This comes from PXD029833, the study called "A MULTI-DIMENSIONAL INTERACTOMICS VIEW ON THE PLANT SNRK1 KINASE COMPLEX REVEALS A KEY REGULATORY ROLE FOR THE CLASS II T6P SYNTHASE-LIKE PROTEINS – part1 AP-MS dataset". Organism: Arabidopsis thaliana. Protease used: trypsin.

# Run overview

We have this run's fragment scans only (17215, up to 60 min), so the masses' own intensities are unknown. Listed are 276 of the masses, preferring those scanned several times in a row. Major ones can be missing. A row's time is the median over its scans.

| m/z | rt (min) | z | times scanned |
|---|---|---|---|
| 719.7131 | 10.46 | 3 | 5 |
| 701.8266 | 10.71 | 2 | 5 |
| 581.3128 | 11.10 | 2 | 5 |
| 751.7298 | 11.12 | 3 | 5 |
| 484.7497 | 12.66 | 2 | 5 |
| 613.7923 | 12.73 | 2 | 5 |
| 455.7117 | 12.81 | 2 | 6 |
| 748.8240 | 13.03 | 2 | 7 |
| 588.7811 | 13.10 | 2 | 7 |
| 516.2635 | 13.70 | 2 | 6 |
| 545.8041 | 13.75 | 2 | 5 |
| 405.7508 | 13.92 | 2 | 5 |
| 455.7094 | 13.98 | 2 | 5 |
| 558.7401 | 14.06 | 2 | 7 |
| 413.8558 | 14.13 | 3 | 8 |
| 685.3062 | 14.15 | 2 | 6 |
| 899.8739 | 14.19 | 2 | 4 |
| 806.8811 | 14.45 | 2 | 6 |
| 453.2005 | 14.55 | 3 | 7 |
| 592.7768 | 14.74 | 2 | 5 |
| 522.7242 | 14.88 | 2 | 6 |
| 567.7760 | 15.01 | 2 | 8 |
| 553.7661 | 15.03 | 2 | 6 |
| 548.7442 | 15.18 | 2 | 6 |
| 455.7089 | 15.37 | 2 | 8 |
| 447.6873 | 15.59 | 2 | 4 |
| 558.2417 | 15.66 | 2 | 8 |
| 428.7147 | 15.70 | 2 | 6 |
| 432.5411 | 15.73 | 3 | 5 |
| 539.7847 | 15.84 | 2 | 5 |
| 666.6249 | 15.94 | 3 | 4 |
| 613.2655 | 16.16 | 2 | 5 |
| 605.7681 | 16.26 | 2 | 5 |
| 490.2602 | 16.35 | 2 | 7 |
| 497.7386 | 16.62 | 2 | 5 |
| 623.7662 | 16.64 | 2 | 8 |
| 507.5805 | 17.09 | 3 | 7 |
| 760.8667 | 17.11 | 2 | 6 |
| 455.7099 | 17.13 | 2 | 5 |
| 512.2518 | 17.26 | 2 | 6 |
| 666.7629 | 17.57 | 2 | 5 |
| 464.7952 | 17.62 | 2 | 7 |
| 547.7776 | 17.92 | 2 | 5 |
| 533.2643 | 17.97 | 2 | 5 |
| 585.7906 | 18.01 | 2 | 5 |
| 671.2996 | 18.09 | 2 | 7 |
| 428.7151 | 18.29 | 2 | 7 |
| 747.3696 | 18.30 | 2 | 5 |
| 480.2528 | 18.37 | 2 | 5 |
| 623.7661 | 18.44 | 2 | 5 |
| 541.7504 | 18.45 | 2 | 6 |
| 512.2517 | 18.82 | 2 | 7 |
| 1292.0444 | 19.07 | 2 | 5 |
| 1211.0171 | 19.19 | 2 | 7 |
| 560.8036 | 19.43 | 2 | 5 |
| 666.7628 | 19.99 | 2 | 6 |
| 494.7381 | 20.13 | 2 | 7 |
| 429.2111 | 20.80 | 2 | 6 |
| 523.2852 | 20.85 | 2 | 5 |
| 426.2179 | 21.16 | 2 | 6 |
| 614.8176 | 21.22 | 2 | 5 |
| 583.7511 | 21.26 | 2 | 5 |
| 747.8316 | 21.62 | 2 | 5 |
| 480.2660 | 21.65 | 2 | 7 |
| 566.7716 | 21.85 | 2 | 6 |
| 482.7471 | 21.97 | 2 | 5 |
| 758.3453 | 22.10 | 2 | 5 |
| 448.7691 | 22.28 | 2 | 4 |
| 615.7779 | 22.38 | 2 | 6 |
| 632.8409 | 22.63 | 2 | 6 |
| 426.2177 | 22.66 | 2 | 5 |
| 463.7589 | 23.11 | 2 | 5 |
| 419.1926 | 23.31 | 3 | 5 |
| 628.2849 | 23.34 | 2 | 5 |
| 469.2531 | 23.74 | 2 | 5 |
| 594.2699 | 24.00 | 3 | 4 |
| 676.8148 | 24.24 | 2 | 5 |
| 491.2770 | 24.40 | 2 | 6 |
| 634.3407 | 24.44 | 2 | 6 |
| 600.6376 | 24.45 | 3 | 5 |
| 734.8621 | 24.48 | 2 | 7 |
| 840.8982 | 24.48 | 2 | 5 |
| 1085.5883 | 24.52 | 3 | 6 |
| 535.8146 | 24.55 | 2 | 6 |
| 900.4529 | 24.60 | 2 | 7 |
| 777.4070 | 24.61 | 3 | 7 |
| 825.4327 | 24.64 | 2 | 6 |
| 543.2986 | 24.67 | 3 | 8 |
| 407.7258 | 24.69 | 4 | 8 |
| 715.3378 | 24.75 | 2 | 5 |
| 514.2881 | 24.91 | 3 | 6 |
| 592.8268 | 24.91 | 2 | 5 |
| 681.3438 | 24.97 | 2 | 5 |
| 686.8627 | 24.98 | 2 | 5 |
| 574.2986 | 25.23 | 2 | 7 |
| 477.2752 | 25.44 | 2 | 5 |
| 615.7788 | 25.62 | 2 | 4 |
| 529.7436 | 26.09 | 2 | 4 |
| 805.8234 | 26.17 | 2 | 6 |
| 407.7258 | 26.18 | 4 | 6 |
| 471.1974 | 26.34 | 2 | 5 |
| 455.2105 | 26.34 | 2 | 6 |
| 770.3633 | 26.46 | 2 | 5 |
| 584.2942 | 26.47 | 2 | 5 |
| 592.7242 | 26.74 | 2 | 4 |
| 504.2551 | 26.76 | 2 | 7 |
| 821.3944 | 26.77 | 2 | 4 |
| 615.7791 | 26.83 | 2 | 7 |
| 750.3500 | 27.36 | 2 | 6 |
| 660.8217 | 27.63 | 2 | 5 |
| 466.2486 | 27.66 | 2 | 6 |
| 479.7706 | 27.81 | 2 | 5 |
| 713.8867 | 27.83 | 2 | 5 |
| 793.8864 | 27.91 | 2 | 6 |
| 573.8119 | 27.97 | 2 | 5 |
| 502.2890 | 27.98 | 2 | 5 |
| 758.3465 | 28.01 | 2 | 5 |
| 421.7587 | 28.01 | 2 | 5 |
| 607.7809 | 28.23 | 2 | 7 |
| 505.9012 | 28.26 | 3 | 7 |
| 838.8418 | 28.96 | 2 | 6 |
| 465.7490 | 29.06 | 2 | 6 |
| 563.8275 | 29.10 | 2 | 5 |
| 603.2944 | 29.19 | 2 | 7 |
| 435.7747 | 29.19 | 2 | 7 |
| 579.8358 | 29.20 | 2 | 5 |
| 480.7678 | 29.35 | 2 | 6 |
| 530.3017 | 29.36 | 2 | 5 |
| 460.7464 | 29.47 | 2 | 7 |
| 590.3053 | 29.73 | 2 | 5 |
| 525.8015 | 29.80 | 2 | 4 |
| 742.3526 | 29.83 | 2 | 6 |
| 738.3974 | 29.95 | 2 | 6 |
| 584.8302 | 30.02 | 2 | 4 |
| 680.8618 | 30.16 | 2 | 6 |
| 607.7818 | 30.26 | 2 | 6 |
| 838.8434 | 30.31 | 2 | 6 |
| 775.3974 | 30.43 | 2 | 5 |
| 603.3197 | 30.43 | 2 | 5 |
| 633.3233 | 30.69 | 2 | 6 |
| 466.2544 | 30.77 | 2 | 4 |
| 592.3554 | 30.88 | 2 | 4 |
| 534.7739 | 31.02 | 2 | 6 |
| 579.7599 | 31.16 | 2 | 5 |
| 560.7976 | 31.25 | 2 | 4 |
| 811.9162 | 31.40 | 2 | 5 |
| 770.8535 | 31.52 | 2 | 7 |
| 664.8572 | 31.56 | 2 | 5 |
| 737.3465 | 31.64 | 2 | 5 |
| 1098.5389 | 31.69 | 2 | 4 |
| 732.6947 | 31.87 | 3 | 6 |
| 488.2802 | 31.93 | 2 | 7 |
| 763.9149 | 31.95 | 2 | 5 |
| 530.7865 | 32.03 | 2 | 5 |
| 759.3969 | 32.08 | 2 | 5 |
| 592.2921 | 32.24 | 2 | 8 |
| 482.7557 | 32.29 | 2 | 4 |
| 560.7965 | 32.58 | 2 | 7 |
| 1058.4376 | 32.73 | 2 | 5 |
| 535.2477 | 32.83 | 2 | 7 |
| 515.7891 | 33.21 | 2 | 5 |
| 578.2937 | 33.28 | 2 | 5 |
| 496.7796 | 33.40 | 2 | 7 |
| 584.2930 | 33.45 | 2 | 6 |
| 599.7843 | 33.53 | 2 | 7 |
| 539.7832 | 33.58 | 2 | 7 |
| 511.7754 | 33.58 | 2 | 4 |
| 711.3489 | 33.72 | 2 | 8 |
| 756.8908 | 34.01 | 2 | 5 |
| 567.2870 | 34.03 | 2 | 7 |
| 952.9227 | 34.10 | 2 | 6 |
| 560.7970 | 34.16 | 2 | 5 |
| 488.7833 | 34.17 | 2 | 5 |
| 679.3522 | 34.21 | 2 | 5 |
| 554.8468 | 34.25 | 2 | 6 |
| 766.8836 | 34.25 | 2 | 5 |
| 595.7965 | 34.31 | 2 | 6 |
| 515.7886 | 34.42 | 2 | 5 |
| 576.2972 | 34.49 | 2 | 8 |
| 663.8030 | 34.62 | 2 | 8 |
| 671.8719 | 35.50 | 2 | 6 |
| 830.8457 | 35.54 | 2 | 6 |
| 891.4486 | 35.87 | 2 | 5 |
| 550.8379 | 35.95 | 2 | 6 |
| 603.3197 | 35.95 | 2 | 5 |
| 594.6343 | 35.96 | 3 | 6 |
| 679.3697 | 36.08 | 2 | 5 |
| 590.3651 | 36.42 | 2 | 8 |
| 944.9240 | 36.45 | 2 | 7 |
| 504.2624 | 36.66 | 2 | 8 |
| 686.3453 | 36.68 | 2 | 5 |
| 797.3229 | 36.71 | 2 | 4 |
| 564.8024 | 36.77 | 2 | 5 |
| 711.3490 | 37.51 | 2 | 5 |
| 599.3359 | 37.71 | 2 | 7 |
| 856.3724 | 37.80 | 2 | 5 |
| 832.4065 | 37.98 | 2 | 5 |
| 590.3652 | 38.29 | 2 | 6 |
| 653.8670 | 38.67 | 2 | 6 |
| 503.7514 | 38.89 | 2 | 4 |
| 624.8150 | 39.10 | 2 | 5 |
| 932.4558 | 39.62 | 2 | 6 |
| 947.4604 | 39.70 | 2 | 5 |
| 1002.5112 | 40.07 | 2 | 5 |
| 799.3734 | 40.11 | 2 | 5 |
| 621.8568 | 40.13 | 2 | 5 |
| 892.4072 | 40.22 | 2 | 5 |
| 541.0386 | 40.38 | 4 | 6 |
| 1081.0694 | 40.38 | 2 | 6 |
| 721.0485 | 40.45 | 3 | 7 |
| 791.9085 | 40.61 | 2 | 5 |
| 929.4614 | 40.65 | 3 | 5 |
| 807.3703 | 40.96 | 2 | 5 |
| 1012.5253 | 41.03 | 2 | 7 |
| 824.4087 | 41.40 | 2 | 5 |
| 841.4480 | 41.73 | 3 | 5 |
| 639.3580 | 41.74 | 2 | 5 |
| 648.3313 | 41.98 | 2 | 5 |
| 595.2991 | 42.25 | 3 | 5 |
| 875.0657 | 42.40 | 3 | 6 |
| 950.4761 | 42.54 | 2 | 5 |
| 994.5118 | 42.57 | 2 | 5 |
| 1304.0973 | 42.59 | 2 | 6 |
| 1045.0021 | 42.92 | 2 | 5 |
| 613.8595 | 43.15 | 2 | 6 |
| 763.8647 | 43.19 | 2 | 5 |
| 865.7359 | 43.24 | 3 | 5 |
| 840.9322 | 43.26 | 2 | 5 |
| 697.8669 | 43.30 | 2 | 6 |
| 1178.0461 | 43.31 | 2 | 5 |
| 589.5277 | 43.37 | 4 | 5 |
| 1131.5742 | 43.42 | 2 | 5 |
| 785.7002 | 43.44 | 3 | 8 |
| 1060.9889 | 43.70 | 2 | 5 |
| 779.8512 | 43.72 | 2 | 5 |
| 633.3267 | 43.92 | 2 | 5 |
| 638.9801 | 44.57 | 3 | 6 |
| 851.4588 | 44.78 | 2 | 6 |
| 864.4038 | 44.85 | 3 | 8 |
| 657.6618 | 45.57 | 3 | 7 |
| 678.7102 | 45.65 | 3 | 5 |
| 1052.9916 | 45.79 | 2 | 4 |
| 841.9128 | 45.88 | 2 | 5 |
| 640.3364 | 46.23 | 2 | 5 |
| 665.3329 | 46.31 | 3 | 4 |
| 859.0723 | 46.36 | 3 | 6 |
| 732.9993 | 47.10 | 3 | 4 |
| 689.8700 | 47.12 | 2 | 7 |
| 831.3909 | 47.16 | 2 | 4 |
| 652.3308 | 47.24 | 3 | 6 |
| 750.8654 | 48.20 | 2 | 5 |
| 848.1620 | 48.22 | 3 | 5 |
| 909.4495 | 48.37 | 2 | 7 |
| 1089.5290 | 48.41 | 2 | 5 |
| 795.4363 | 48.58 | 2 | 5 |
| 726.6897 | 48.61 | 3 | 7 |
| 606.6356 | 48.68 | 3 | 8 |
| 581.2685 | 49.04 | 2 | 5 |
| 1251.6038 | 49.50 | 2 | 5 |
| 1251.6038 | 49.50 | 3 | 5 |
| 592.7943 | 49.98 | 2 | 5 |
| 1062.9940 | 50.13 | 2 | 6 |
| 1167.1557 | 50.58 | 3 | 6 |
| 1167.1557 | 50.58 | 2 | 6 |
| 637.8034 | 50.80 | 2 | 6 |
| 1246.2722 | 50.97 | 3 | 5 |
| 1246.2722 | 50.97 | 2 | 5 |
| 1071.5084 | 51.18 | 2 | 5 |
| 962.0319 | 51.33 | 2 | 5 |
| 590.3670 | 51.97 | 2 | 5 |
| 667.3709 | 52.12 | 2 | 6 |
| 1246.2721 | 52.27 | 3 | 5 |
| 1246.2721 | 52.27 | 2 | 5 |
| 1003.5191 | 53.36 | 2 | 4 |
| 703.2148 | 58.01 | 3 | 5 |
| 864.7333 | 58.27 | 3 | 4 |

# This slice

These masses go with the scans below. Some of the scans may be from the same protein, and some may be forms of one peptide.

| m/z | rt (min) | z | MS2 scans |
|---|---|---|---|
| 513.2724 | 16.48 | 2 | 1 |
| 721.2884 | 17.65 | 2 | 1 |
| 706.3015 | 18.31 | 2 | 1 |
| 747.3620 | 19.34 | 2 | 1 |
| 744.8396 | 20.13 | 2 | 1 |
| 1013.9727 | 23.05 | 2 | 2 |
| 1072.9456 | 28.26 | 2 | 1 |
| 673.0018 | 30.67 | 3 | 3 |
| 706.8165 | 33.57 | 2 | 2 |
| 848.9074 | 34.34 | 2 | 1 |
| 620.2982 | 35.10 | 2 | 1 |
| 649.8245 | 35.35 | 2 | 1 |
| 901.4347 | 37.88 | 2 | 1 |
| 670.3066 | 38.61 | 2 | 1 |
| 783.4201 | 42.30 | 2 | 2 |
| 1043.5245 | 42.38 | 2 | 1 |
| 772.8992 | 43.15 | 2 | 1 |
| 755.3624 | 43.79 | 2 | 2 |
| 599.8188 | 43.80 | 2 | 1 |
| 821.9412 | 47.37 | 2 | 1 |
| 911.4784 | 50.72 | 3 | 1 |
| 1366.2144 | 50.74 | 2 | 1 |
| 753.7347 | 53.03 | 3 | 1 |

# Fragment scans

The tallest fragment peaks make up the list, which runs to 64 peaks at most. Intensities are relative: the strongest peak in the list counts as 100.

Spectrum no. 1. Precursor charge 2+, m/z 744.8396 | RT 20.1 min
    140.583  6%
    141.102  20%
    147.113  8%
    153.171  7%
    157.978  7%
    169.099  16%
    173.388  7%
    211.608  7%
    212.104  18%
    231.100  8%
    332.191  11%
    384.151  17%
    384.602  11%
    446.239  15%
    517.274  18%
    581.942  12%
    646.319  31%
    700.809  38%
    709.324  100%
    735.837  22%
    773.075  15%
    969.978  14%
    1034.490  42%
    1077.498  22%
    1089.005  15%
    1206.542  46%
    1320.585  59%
Peak labels: 147.113 y1+ +K, 332.191 y3+ +GQ, 446.239 y4+ +N, 517.274 y5+ +A, 646.319 y6+ +E, 1034.490 y9+ +AW[+31.9898]V, 1206.542 y11+ +GD, 1320.585 y12+ +N, 709.324 y13++ +P, 169.099 b2+ +AP, 700.809 y13-NH3++, 141.102 a2+, 735.837 prec-H2O++, 212.104 int(PN), 384.151 int(PNGD)
Shortlist: {"APNGDAW[+31.9898]VEANGQK": "highly likely"}
Protein: Heat shock 70 kDa protein 9, mitochondrial (HSP70-9, Q8GUM2)

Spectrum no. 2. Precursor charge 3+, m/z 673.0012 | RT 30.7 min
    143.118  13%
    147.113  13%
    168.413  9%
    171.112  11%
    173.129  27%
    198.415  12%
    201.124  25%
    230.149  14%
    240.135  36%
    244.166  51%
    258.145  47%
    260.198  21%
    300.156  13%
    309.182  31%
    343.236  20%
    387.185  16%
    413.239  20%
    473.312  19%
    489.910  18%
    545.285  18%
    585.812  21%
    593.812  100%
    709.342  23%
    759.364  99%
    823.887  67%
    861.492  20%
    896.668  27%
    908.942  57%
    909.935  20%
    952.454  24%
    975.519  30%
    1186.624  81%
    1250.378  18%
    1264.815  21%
Peak labels: -
Shortlist: unknown

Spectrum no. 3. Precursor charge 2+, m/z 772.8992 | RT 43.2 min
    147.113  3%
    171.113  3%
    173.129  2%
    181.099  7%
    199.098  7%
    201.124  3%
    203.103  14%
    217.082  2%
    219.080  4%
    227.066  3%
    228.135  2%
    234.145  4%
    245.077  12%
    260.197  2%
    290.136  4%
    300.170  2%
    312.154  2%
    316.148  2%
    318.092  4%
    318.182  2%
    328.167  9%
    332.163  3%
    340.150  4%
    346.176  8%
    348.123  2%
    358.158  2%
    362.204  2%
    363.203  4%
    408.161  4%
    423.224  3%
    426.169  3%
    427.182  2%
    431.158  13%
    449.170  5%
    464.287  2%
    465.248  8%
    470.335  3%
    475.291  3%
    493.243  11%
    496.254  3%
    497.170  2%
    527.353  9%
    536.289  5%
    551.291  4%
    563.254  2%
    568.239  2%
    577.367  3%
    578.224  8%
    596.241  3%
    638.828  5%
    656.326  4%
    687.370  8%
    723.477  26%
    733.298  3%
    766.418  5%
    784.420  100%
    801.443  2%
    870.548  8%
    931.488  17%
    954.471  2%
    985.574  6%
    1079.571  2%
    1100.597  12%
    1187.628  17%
Peak labels: 147.113 y1+ +K, 260.197 y2+ +I, 470.335 y4+ +PL, 527.353 y5+ +G, 723.477 y7+ +PV, 870.548 y8+ +F, 985.574 y9+ +D, 1100.597 y10+ +D, 1187.628 y11+ +S, 245.077 b2+ +ED, 358.158 b3+ +L, 227.066 b2-H2O+, 340.150 b3-H2O+, 427.182 b4-H2O+, 217.082 a2+, 316.148 int(DLS), 318.092 int(SDD), 464.287 int(PVGPL), 577.367 int(PVGPLI)
Shortlist: {"EDLSDDFPVGPLIK": "almost certain"}
Protein: RNA cytidine acetyltransferase 2 (At3g57940, Q9M2Q4)

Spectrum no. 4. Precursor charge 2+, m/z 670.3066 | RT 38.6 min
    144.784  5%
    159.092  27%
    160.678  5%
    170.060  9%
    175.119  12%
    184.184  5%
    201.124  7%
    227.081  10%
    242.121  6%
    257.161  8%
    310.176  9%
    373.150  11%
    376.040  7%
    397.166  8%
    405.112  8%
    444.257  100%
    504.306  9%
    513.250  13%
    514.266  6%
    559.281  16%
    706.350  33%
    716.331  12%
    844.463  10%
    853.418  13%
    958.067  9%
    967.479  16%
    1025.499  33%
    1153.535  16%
Peak labels: 175.119 y1+ +R, 444.257 y4+ +PAT, 559.281 y5+ +D, 706.350 y6+ +F, 853.418 y7+ +F, 1153.535 y10+ +GEN, 373.150 b3+ +WGE, 159.092 imm(W)
Shortlist: {"WGENFFDPATR": "almost certain"}
Protein: Elongation factor 2 (LOS1, Q9ASR1)

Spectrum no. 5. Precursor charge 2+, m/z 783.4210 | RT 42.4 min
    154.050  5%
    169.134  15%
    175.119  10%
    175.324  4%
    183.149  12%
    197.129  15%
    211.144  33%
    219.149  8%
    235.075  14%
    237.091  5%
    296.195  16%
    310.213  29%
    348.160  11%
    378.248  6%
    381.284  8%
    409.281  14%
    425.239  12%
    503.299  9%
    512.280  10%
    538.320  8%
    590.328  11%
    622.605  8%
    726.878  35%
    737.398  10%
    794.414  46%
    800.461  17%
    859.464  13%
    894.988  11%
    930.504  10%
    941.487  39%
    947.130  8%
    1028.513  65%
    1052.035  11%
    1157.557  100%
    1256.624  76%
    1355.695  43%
Peak labels: 175.119 y1+ +R, 503.299 y4+ +SQL, 590.328 y5+ +S, 737.398 y6+ +F, 794.414 y7+ +G, 941.487 y8+ +F, 1028.513 y9+ +S, 1157.557 y10+ +E, 1256.624 y11+ +V, 1355.695 y12+ +V, 726.878 y13++ +P, 211.144 b2+ +LP, 310.213 b3+ +V, 409.281 b4+ +V, 538.320 b5+ +E, 183.149 a2+, 381.284 a4+, 169.134 int(PV-CO), 197.129 int(PV), 296.195 int(PVV), 425.239 int(PVVE)
Shortlist: {"LPVVESFGFSSQLR": "almost certain"}
Protein: Elongation factor 2 (LOS1, Q9ASR1)

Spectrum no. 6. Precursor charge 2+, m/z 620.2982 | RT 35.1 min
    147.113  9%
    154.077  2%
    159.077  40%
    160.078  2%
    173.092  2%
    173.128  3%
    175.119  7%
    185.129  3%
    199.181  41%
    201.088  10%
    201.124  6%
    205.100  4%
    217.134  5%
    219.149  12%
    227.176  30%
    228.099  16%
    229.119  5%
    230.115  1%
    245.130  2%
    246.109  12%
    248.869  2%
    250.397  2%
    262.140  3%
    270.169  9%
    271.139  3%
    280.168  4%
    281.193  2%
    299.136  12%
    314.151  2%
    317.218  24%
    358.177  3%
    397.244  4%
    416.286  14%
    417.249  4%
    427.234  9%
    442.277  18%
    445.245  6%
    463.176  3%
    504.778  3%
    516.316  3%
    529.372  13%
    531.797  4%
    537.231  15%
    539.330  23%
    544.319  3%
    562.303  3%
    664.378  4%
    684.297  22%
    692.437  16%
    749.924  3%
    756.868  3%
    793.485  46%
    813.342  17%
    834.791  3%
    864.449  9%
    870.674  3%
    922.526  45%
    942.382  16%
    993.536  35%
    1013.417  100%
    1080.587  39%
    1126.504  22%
Peak labels: 147.113 y1+ +K, 262.140 y2+ +D, 537.231 y4+ +GW[+31.9898], 684.297 y5+ +F, 813.342 y6+ +E, 942.382 y7+ +E, 1013.417 y8+ +A, 1126.504 y9+ +L, 227.176 b2+ +IL, 199.181 a2+
Shortlist: {"ILAEEFGW[+31.9898]DK": "highly likely"}
Protein: Elongation factor 2 (LOS1, Q9ASR1)

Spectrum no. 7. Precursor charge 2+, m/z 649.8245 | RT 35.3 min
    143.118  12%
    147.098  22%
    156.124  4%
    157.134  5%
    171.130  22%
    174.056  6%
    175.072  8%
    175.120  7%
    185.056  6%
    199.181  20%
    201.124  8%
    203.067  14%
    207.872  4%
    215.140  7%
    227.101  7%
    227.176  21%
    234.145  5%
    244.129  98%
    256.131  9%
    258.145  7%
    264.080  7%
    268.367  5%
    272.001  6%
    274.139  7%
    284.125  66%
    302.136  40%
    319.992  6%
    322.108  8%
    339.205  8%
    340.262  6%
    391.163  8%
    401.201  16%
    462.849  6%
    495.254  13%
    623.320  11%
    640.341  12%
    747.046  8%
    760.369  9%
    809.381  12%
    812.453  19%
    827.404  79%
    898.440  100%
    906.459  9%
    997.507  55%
Peak labels: 234.145 y2+ +SK, 495.254 y4+ +W[+3.9949]A, 623.320 y5+ +Q, 827.404 y7+ +GF, 898.440 y8+ +A, 997.507 y9+ +V, 203.067 b2+ +DS, 302.136 b3+ +V, 401.201 b4+ +V, 809.381 y7-H2O+, 185.056 b2-H2O+, 284.125 b3-H2O+, 175.072 a2+, 274.139 a3+
Shortlist: {"DSVVAGFQW[+3.9949]ASK": "highly likely"}
Protein: Elongation factor 2 (LOS1, Q9ASR1)

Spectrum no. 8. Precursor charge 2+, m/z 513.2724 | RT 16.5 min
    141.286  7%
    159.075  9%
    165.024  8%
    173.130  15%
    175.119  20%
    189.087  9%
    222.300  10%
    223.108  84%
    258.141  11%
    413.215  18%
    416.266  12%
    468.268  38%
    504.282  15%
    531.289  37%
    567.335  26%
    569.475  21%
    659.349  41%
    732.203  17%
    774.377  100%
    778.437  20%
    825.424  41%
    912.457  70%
Peak labels: 175.119 y1+ +R, 468.268 y4+ +GHV, 567.335 y5+ +V, 825.424 y7+ +EE, 413.215 y7++, 912.457 y8+ +S, 173.130 a2+
Shortlist: {"ISEEVGHVR": "almost certain"}
Protein: tRNA (guanine(46)-N(7))-methyltransferase (AXX17_At5g17380, A0A178URH0)

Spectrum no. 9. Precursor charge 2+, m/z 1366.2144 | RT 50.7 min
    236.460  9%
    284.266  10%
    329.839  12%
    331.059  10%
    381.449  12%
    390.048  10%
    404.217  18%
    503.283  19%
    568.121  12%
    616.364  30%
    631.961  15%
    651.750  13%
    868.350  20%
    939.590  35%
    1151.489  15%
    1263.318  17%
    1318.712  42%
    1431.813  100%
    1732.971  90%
Peak labels: 404.217 y4+, 503.283 y5+ +V, 616.364 y6+ +L, 939.590 y9+ +PLL, 1318.712 y12+ +TDY, 1431.813 y13+ +I, 1732.971 y16+ +STI, 868.350 b8-H2O+
Shortlist: {"SYGFTDSQISTIITDYPLLLVADAK": "highly likely"}
Protein: Mitochondrial transcription termination factor family protein (AN1_LOCUS5188, A0A654EKM3)

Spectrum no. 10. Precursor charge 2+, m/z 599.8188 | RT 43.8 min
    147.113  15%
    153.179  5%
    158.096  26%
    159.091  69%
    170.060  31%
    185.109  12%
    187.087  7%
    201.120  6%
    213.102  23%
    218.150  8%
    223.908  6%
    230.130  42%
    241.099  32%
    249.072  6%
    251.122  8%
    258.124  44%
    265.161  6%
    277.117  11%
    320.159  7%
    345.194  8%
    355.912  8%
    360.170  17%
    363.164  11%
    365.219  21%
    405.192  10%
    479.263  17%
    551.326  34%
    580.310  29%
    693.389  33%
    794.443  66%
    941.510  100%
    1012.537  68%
Peak labels: 147.113 y1+ +K, 218.150 y2+ +A, 365.219 y3+ +F, 479.263 y4+ +N, 580.310 y5+ +T, 693.389 y6+ +L, 794.443 y7+ +T, 941.510 y8+ +F, 258.124 b2+ +WA, 405.192 b3+ +F, 230.130 a2+, 320.159 int(AFT), 363.164 int(TNF), 159.091 imm(W)
Shortlist: {"WAFTLTNFAK": "almost certain"}
Protein: Elongation factor 2 (LOS1, Q9ASR1)

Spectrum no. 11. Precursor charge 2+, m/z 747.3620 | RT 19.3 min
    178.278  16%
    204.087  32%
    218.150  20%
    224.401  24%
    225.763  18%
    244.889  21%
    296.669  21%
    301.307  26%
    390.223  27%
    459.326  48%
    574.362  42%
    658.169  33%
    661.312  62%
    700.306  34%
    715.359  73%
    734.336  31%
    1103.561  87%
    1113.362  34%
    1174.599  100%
Peak labels: 218.150 y2+ +AK, 459.326 y4+ +IK, 574.362 y5+ +D, 1103.561 y10+, 1174.599 y11+ +A, 661.312 y12++ +M[+15.9949], 715.359 prec-CH4SO++
Shortlist: {"TAM[+15.9949]AGEDVEDIKAK": "highly likely"}
Protein: Heat shock 70 kDa protein 9, mitochondrial (HSP70-9, Q8GUM2)

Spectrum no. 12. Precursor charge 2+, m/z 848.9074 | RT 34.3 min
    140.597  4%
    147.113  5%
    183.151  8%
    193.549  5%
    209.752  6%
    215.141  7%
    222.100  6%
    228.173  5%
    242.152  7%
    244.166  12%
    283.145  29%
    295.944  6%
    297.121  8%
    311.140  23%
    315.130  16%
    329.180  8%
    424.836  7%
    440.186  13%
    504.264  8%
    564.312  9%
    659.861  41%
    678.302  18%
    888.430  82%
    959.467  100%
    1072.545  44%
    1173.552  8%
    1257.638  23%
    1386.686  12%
Peak labels: 147.113 y1+ +K, 678.302 y6+, 888.430 y8+ +PI, 959.467 y9+ +A, 1072.545 y10+ +I, 1257.638 y12+ +GQ, 1386.686 y13+ +E, 311.140 b2+ +YF, 440.186 b3+ +E, 283.145 a2+, 242.152 int(QI), 297.121 int(EGQ-H2O), 315.130 int(EGQ)
Shortlist: {"YFEGQIAPISEAEDK": "almost certain"}
Protein: RNA cytidine acetyltransferase 2 (At3g57940, Q9M2Q4)

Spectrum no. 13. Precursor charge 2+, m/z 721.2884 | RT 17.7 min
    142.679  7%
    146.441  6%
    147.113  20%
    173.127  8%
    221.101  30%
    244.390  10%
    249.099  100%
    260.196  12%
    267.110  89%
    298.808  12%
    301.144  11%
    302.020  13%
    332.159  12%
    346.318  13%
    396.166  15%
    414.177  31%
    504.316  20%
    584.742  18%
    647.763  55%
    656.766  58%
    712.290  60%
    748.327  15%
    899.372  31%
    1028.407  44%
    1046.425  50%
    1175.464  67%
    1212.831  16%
Peak labels: -
Shortlist: unknown

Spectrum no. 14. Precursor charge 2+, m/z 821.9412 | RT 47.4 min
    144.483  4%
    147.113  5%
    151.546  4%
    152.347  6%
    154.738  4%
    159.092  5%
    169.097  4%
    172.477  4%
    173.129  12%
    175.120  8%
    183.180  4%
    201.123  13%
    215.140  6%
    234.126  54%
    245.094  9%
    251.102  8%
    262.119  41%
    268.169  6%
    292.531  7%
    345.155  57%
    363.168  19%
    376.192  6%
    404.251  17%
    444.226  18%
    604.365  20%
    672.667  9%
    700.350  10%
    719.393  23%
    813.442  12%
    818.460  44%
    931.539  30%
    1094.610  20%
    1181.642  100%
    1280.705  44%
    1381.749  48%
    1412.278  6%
Peak labels: 147.113 y1+ +K, 404.251 y4+ +GLS, 604.365 y6+ +SL, 719.393 y7+ +D, 818.460 y8+ +V, 931.539 y9+ +L, 1094.610 y10+ +Y, 1181.642 y11+ +S, 1280.705 y12+ +V, 1381.749 y13+ +T, 262.119 b2+ +NF, 363.168 b3+ +T, 245.094 b2-NH3+, 345.155 b3-H2O+, 444.226 b4-H2O+, 234.126 a2+, 173.129 int(TV-CO), 201.123 int(TV), 251.102 int(SY)
Shortlist: {"NFTVSYLVDSLGLSK": "almost certain"}
Protein: Mitochondrial transcription termination factor family protein (AN1_LOCUS5188, A0A654EKM3)

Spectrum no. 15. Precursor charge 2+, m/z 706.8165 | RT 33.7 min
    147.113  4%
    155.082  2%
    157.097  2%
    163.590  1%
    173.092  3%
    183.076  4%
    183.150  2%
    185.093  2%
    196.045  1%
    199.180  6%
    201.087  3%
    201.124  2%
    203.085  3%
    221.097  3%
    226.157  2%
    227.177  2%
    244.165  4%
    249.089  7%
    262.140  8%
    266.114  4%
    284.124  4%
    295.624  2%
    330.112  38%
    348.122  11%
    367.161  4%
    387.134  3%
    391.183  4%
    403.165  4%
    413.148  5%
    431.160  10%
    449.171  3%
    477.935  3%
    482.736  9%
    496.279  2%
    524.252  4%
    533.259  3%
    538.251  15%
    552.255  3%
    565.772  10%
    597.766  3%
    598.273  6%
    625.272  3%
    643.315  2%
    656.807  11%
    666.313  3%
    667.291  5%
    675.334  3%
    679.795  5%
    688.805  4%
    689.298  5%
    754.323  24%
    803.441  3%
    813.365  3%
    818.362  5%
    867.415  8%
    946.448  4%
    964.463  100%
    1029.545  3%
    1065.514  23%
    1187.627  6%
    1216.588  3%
Peak labels: 147.113 y1+ +K, 262.140 y2+ +D, 391.183 y3+ +E, 538.251 y4+ +F, 667.291 y5+ +E, 754.323 y6+ +S, 867.415 y7+ +L, 964.463 y8+ +P, 482.736 y8++, 1065.514 y9+ +T, 533.259 y9++, 201.087 b2+ +EA, 348.122 b3+ +M[+15.9949], 449.171 b4+ +T, 946.448 y8-H2O+, 524.252 y9-H2O++, 597.766 y10-H2O++, 183.076 b2-H2O+, 284.124 b3-CH4SO+, 330.112 b3-H2O+, 431.160 b4-H2O+, 173.092 a2+, 201.124 int(LS), 221.097 int(M[+15.9949]T-CO), 249.089 int(M[+15.9949]T)
Shortlist: {"EAM[+15.9949]TPLSEFEDK": "almost certain"}
Protein: Elongation factor 2 (LOS1, Q9ASR1)

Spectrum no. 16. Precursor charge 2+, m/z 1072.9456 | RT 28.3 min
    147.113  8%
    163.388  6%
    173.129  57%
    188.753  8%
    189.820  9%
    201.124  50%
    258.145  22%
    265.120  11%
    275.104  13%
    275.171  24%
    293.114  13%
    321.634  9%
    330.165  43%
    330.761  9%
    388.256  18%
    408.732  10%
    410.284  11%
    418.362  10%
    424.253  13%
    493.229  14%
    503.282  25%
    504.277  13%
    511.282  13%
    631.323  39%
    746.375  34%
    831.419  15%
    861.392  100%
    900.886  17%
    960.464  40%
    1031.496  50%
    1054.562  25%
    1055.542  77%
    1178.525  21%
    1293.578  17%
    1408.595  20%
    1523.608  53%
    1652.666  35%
Peak labels: 147.113 y1+ +K, 275.171 y2+ +Q, 388.256 y3+ +I, 503.282 y4+ +D, 746.375 y6+ +DQ, 861.392 y7+ +D, 960.464 y8+ +V, 1031.496 y9+ +A, 1178.525 y10+ +M[+15.9949], 1293.578 y11+ +D, 1408.595 y12+ +D, 1523.608 y13+ +D, 1652.666 y14+ +E, 201.124 b2+ +SI, 330.165 b3+ +E, 493.229 b4+ +Y, 258.145 y2-NH3+, 173.129 a2+, 265.120 int(EY-CO), 275.104 int(EY-H2O), 293.114 int(EY)
Shortlist: {"SIEYEDDDM[+15.9949]AVDDQDIQK": "almost certain"}
Protein: La-related protein 1A (LARP1A, Q940X9)

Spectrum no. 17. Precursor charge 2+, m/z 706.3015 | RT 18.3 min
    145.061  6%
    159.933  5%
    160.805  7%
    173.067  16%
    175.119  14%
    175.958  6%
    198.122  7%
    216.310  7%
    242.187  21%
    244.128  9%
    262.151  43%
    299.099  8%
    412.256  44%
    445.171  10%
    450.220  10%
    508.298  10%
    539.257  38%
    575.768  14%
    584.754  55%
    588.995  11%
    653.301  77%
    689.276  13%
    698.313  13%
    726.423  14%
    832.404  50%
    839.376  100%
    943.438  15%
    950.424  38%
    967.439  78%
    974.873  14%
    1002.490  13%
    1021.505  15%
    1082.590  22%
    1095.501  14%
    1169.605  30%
Peak labels: 175.119 y1+ +R, 262.151 y2+ +S, 539.257 y5+ +GGY, 653.301 y6+ +N, 839.376 y7+ +W, 967.439 y8+ +Q, 1095.501 y9+ +Q, 445.171 b5+, 299.099 b4-H2O+, 145.061 a2+
Shortlist: {"GDSGQQWNGGYSR": "almost certain"}
Protein: Polyadenylate-binding protein RBP47B (RBP47B, Q0WW84)

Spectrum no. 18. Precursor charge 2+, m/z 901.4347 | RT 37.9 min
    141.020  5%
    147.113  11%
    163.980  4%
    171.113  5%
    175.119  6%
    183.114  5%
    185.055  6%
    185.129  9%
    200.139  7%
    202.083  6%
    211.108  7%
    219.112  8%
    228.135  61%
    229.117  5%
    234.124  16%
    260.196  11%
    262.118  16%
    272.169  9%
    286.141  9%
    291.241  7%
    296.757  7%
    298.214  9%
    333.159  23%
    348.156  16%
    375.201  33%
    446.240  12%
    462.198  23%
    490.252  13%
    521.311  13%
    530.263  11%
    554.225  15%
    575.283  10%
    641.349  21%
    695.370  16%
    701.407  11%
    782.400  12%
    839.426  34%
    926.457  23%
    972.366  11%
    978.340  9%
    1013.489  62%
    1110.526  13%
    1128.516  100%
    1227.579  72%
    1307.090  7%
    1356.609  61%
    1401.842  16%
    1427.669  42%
Peak labels: 147.113 y1+ +K, 260.196 y2+ +L, 521.311 y5+ +GGF, 695.370 y7+ +SS, 782.400 y8+ +S, 839.426 y9+ +G, 926.457 y10+ +S, 1013.489 y11+ +S, 1128.516 y12+ +D, 1227.579 y13+ +V, 1356.609 y14+ +E, 1427.669 y15+ +A, 228.135 b2+ +IN, 375.201 b3+ +F, 446.240 b4+ +A, 575.283 b5+ +E, 1110.526 y12-H2O+, 211.108 b2-NH3+, 200.139 a2+, 202.083 int(SGG), 219.112 int(FA), 229.117 int(EV), 234.124 int(NF-CO), 262.118 int(NF), 348.156 int(FAE), 462.198 int(NFAE)
Shortlist: {"INFAEVDSSGSSSGGFLK": "almost certain"}
Protein: RNA cytidine acetyltransferase 2 (At3g57940, Q9M2Q4)

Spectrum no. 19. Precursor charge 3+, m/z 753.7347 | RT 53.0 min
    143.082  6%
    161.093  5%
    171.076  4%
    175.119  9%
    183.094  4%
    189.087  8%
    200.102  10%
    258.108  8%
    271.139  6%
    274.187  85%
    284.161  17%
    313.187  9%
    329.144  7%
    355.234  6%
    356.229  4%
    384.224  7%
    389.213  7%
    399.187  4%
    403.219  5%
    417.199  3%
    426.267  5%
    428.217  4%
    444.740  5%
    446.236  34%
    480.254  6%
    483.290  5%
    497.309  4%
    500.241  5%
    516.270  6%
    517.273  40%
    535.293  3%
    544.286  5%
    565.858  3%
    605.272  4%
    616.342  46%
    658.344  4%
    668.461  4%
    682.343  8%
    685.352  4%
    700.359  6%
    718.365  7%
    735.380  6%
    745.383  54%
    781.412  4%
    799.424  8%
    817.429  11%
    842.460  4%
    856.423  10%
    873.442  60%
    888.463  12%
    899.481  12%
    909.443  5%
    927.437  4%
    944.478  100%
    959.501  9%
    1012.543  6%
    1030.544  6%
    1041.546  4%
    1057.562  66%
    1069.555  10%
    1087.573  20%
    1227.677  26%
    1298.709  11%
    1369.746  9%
Peak labels: 175.119 y1+ +R, 274.187 y2+ +V, 389.213 y3+ +D, 446.236 y4+ +G, 517.273 y5+ +A, 189.087 b2+ +ST, 403.219 b4+ +LT, 605.272 b6+ +DS, 718.365 b7+ +L, 817.429 b8+ +V, 888.463 b9+ +A, 959.501 b10+ +A, 1030.544 b11+ +A, 1087.573 b12+ +G, 1041.546 y10-H2O+, 171.076 b2-H2O+, 284.161 b3-H2O+, 500.241 b5-H2O+, 700.359 b7-H2O+, 799.424 b8-H2O+, 1012.543 b11-H2O+, 1069.555 b12-H2O+, 161.093 a2+, 200.102 int(AAG), 271.139 int(AAAG), 313.187 int(IAQ), 329.144 int(AQE), 355.234 int(LVAA), 417.199 int(LTDS)
Shortlist: {"STLTDSLVAAAGIIAQETAGDVR": "almost certain"}
Protein: a variant or close relative of Elongation factor 2 (LOS1, Q9ASR1)

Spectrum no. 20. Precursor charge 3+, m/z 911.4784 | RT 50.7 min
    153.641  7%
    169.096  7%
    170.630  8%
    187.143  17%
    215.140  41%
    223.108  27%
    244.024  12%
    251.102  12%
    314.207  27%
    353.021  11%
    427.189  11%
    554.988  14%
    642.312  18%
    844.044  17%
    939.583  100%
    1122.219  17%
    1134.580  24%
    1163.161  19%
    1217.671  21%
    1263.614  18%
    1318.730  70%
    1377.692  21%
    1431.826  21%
Peak labels: 939.583 y9+, 1217.671 y11+ +DY, 1318.730 y12+ +T, 1431.826 y13+ +I, 251.102 b2+ +SY, 223.108 a2+, 187.143 int(TI-CO), 215.140 int(TI)
Shortlist: {"SYGFTDSQISTIITDYPLLLVADAK as its M+1 isotope": "about even"}
Protein: Mitochondrial transcription termination factor family protein (AN1_LOCUS5188, A0A654EKM3), if the peptide is right

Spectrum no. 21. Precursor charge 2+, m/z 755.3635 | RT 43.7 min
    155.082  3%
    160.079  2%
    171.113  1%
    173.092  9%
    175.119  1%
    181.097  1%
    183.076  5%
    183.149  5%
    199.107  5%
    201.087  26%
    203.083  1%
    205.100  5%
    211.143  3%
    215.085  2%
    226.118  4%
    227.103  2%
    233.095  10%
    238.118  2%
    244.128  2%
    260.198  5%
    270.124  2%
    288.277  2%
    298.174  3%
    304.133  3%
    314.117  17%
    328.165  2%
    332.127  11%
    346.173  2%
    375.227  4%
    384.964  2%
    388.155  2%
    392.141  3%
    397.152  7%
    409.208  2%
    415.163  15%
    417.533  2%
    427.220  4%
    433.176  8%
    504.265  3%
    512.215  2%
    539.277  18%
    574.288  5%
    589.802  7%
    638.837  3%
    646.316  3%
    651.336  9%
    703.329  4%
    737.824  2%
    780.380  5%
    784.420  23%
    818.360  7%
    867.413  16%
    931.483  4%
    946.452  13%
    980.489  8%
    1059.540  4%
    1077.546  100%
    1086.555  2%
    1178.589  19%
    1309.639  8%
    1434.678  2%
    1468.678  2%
Peak labels: 260.198 y2+ +KL, 375.227 y3+ +D, 504.265 y4+ +E, 651.336 y5+ +F, 780.380 y6+ +E, 867.413 y7+ +S, 980.489 y8+ +L, 1077.546 y9+ +P, 539.277 y9++, 1178.589 y10+ +T, 589.802 y10++, 1309.639 y11+ +M, 201.087 b2+ +EA, 332.127 b3+ +M, 433.176 b4+ +T, 1059.540 y9-H2O+, 646.316 y11-H2O++, 183.076 b2-H2O+, 314.117 b3-H2O+, 415.163 b4-H2O+, 512.215 b5-H2O+, 173.092 a2+, 304.133 a3+, 171.113 int(TP-CO), 181.097 int(TP-H2O), 183.149 int(PL-CO), 199.107 int(TP), 203.083 int(AM), 205.100 int(MT-CO), 211.143 int(PL), 215.085 int(MT-H2O), 233.095 int(MT), 244.128 int(DK), 298.174 int(PLS), 427.220 int(PLSE), 574.288 int(PLSEF), 703.329 int(PLSEFE)
Shortlist: {"EAMTPLSEFEDKL": "almost certain"}
Protein: Elongation factor 2 (LOS1, Q9ASR1)

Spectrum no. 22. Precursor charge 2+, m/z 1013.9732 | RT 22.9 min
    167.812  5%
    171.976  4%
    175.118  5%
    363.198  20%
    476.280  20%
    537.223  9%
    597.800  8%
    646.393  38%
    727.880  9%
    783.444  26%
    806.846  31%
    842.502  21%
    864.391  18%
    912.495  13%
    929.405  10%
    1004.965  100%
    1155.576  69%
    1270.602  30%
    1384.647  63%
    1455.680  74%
Peak labels: 175.118 y1+ +R, 363.198 y3+ +TS, 476.280 y4+ +I, 646.393 y6+ +GI, 783.444 y7+ +H, 912.495 y8+ +E, 1155.576 y11+ +GGE, 1270.602 y12+ +D, 1384.647 y13+ +N, 1455.680 y14+ +A, 864.391 y17++ +NSA, 929.405 b10+, 1004.965 prec-H2O++
Shortlist: {"LGENSAANDGGEEHGIITSR": "almost certain"}
Protein: La-related protein 1A (LARP1A, Q940X9)

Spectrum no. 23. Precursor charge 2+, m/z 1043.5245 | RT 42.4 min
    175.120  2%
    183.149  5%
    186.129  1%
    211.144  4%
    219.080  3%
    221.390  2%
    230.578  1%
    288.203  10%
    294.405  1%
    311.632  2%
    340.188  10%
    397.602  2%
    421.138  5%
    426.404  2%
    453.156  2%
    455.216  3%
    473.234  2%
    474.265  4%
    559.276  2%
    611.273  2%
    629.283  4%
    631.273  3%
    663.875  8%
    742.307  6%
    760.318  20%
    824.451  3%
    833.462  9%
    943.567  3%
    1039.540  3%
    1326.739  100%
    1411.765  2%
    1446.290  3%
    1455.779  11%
Peak labels: 175.120 y1+ +R, 288.203 y2+ +I, 474.265 y4+ +AD, 943.567 y9+, 1326.739 y13+, 663.875 y13++, 1455.779 y14+ +E, 833.462 y16++ +PL, 219.080 b2+ +MS, 421.138 b4+ +SD, 631.273 b6+ +PL, 760.318 b7+ +E, 824.451 y16-H2O++, 742.307 b7-H2O+, 183.149 int(PL-CO), 211.144 int(PL), 340.188 int(PLE), 455.216 int(DPLE)
Shortlist: {"MSSDPLEPGTQASVLVADIR": "highly likely"}
Protein: Elongation factor 2 (LOS1, Q9ASR1)

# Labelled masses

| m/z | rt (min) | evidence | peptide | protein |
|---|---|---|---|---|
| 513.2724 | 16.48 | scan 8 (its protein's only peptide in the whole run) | ISEEVGHVR | tRNA (guanine(46)-N(7))-methyltransferase (A0A178URH0) (rests on one peptide) |
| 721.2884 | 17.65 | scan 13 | unassigned | - |
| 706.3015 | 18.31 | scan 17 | GDSGQQWNGGYSR | RBP47B |
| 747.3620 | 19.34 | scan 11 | TAM[+15.9949]AGEDVEDIKAK | HSP70-9 |
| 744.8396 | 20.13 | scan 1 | APNGDAW[+31.9898]VEANGQK | HSP70-9 |
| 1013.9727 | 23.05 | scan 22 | LGENSAANDGGEEHGIITSR | LARP1A |
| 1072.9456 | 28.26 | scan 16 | SIEYEDDDM[+15.9949]AVDDQDIQK | LARP1A |
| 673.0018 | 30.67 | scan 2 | unassigned | - |
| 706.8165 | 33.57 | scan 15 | EAM[+15.9949]TPLSEFEDK | LOS1 |
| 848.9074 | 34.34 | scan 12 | YFEGQIAPISEAEDK | At3g57940 |
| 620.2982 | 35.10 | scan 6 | ILAEEFGW[+31.9898]DK | LOS1 |
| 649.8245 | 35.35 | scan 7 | DSVVAGFQW[+3.9949]ASK | LOS1 |
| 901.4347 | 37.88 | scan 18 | INFAEVDSSGSSSGGFLK | At3g57940 |
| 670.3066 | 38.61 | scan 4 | WGENFFDPATR | LOS1 |
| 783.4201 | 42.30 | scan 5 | LPVVESFGFSSQLR | LOS1 |
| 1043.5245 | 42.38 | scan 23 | MSSDPLEPGTQASVLVADIR | LOS1 |
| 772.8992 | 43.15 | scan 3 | EDLSDDFPVGPLIK | At3g57940 |
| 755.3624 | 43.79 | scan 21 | EAMTPLSEFEDKL | LOS1 |
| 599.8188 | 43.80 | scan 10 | WAFTLTNFAK | LOS1 |
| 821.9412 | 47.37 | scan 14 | NFTVSYLVDSLGLSK | Mitochondrial transcription termination factor family protein (A0A654EKM3) |
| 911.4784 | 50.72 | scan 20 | SYGFTDSQISTIITDYPLLLVADAK as its M+1 isotope (uncertain) | Mitochondrial transcription termination factor family protein (A0A654EKM3), if the peptide is right |
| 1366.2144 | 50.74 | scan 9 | SYGFTDSQISTIITDYPLLLVADAK | Mitochondrial transcription termination factor family protein (A0A654EKM3) |
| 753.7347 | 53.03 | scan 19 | STLTDSLVAAAGIIAQETAGDVR | a variant or close relative of LOS1 |

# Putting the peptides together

- Scans 1 and 11: 2 peptides of Heat shock 70 kDa protein 9, mitochondrial (HSP70-9, Q8GUM2). These scans cover residues 146-159 and 618-631 of its 682 residues.
- Scans 3, 12 and 18: 3 peptides of RNA cytidine acetyltransferase 2 (At3g57940, Q9M2Q4). These scans cover residues 239-252, 639-653 and 795-812 of its 1028 residues.
- Scans 4, 5, 6, 7, 10, 15, 19, 21 and 23: 9 peptides of Elongation factor 2 (LOS1, Q9ASR1) or of its close relatives.
- Scans 9 and 14: 2 peptides of Mitochondrial transcription termination factor family protein (AN1_LOCUS5188, A0A654EKM3). These scans cover residues 53-67 and 94-118 of its 415 residues. Scan 20 may belong here too.
- Scans 16 and 22: 2 peptides of La-related protein 1A (LARP1A, Q940X9). These scans cover residues 465-482 and 556-575 of its 826 residues.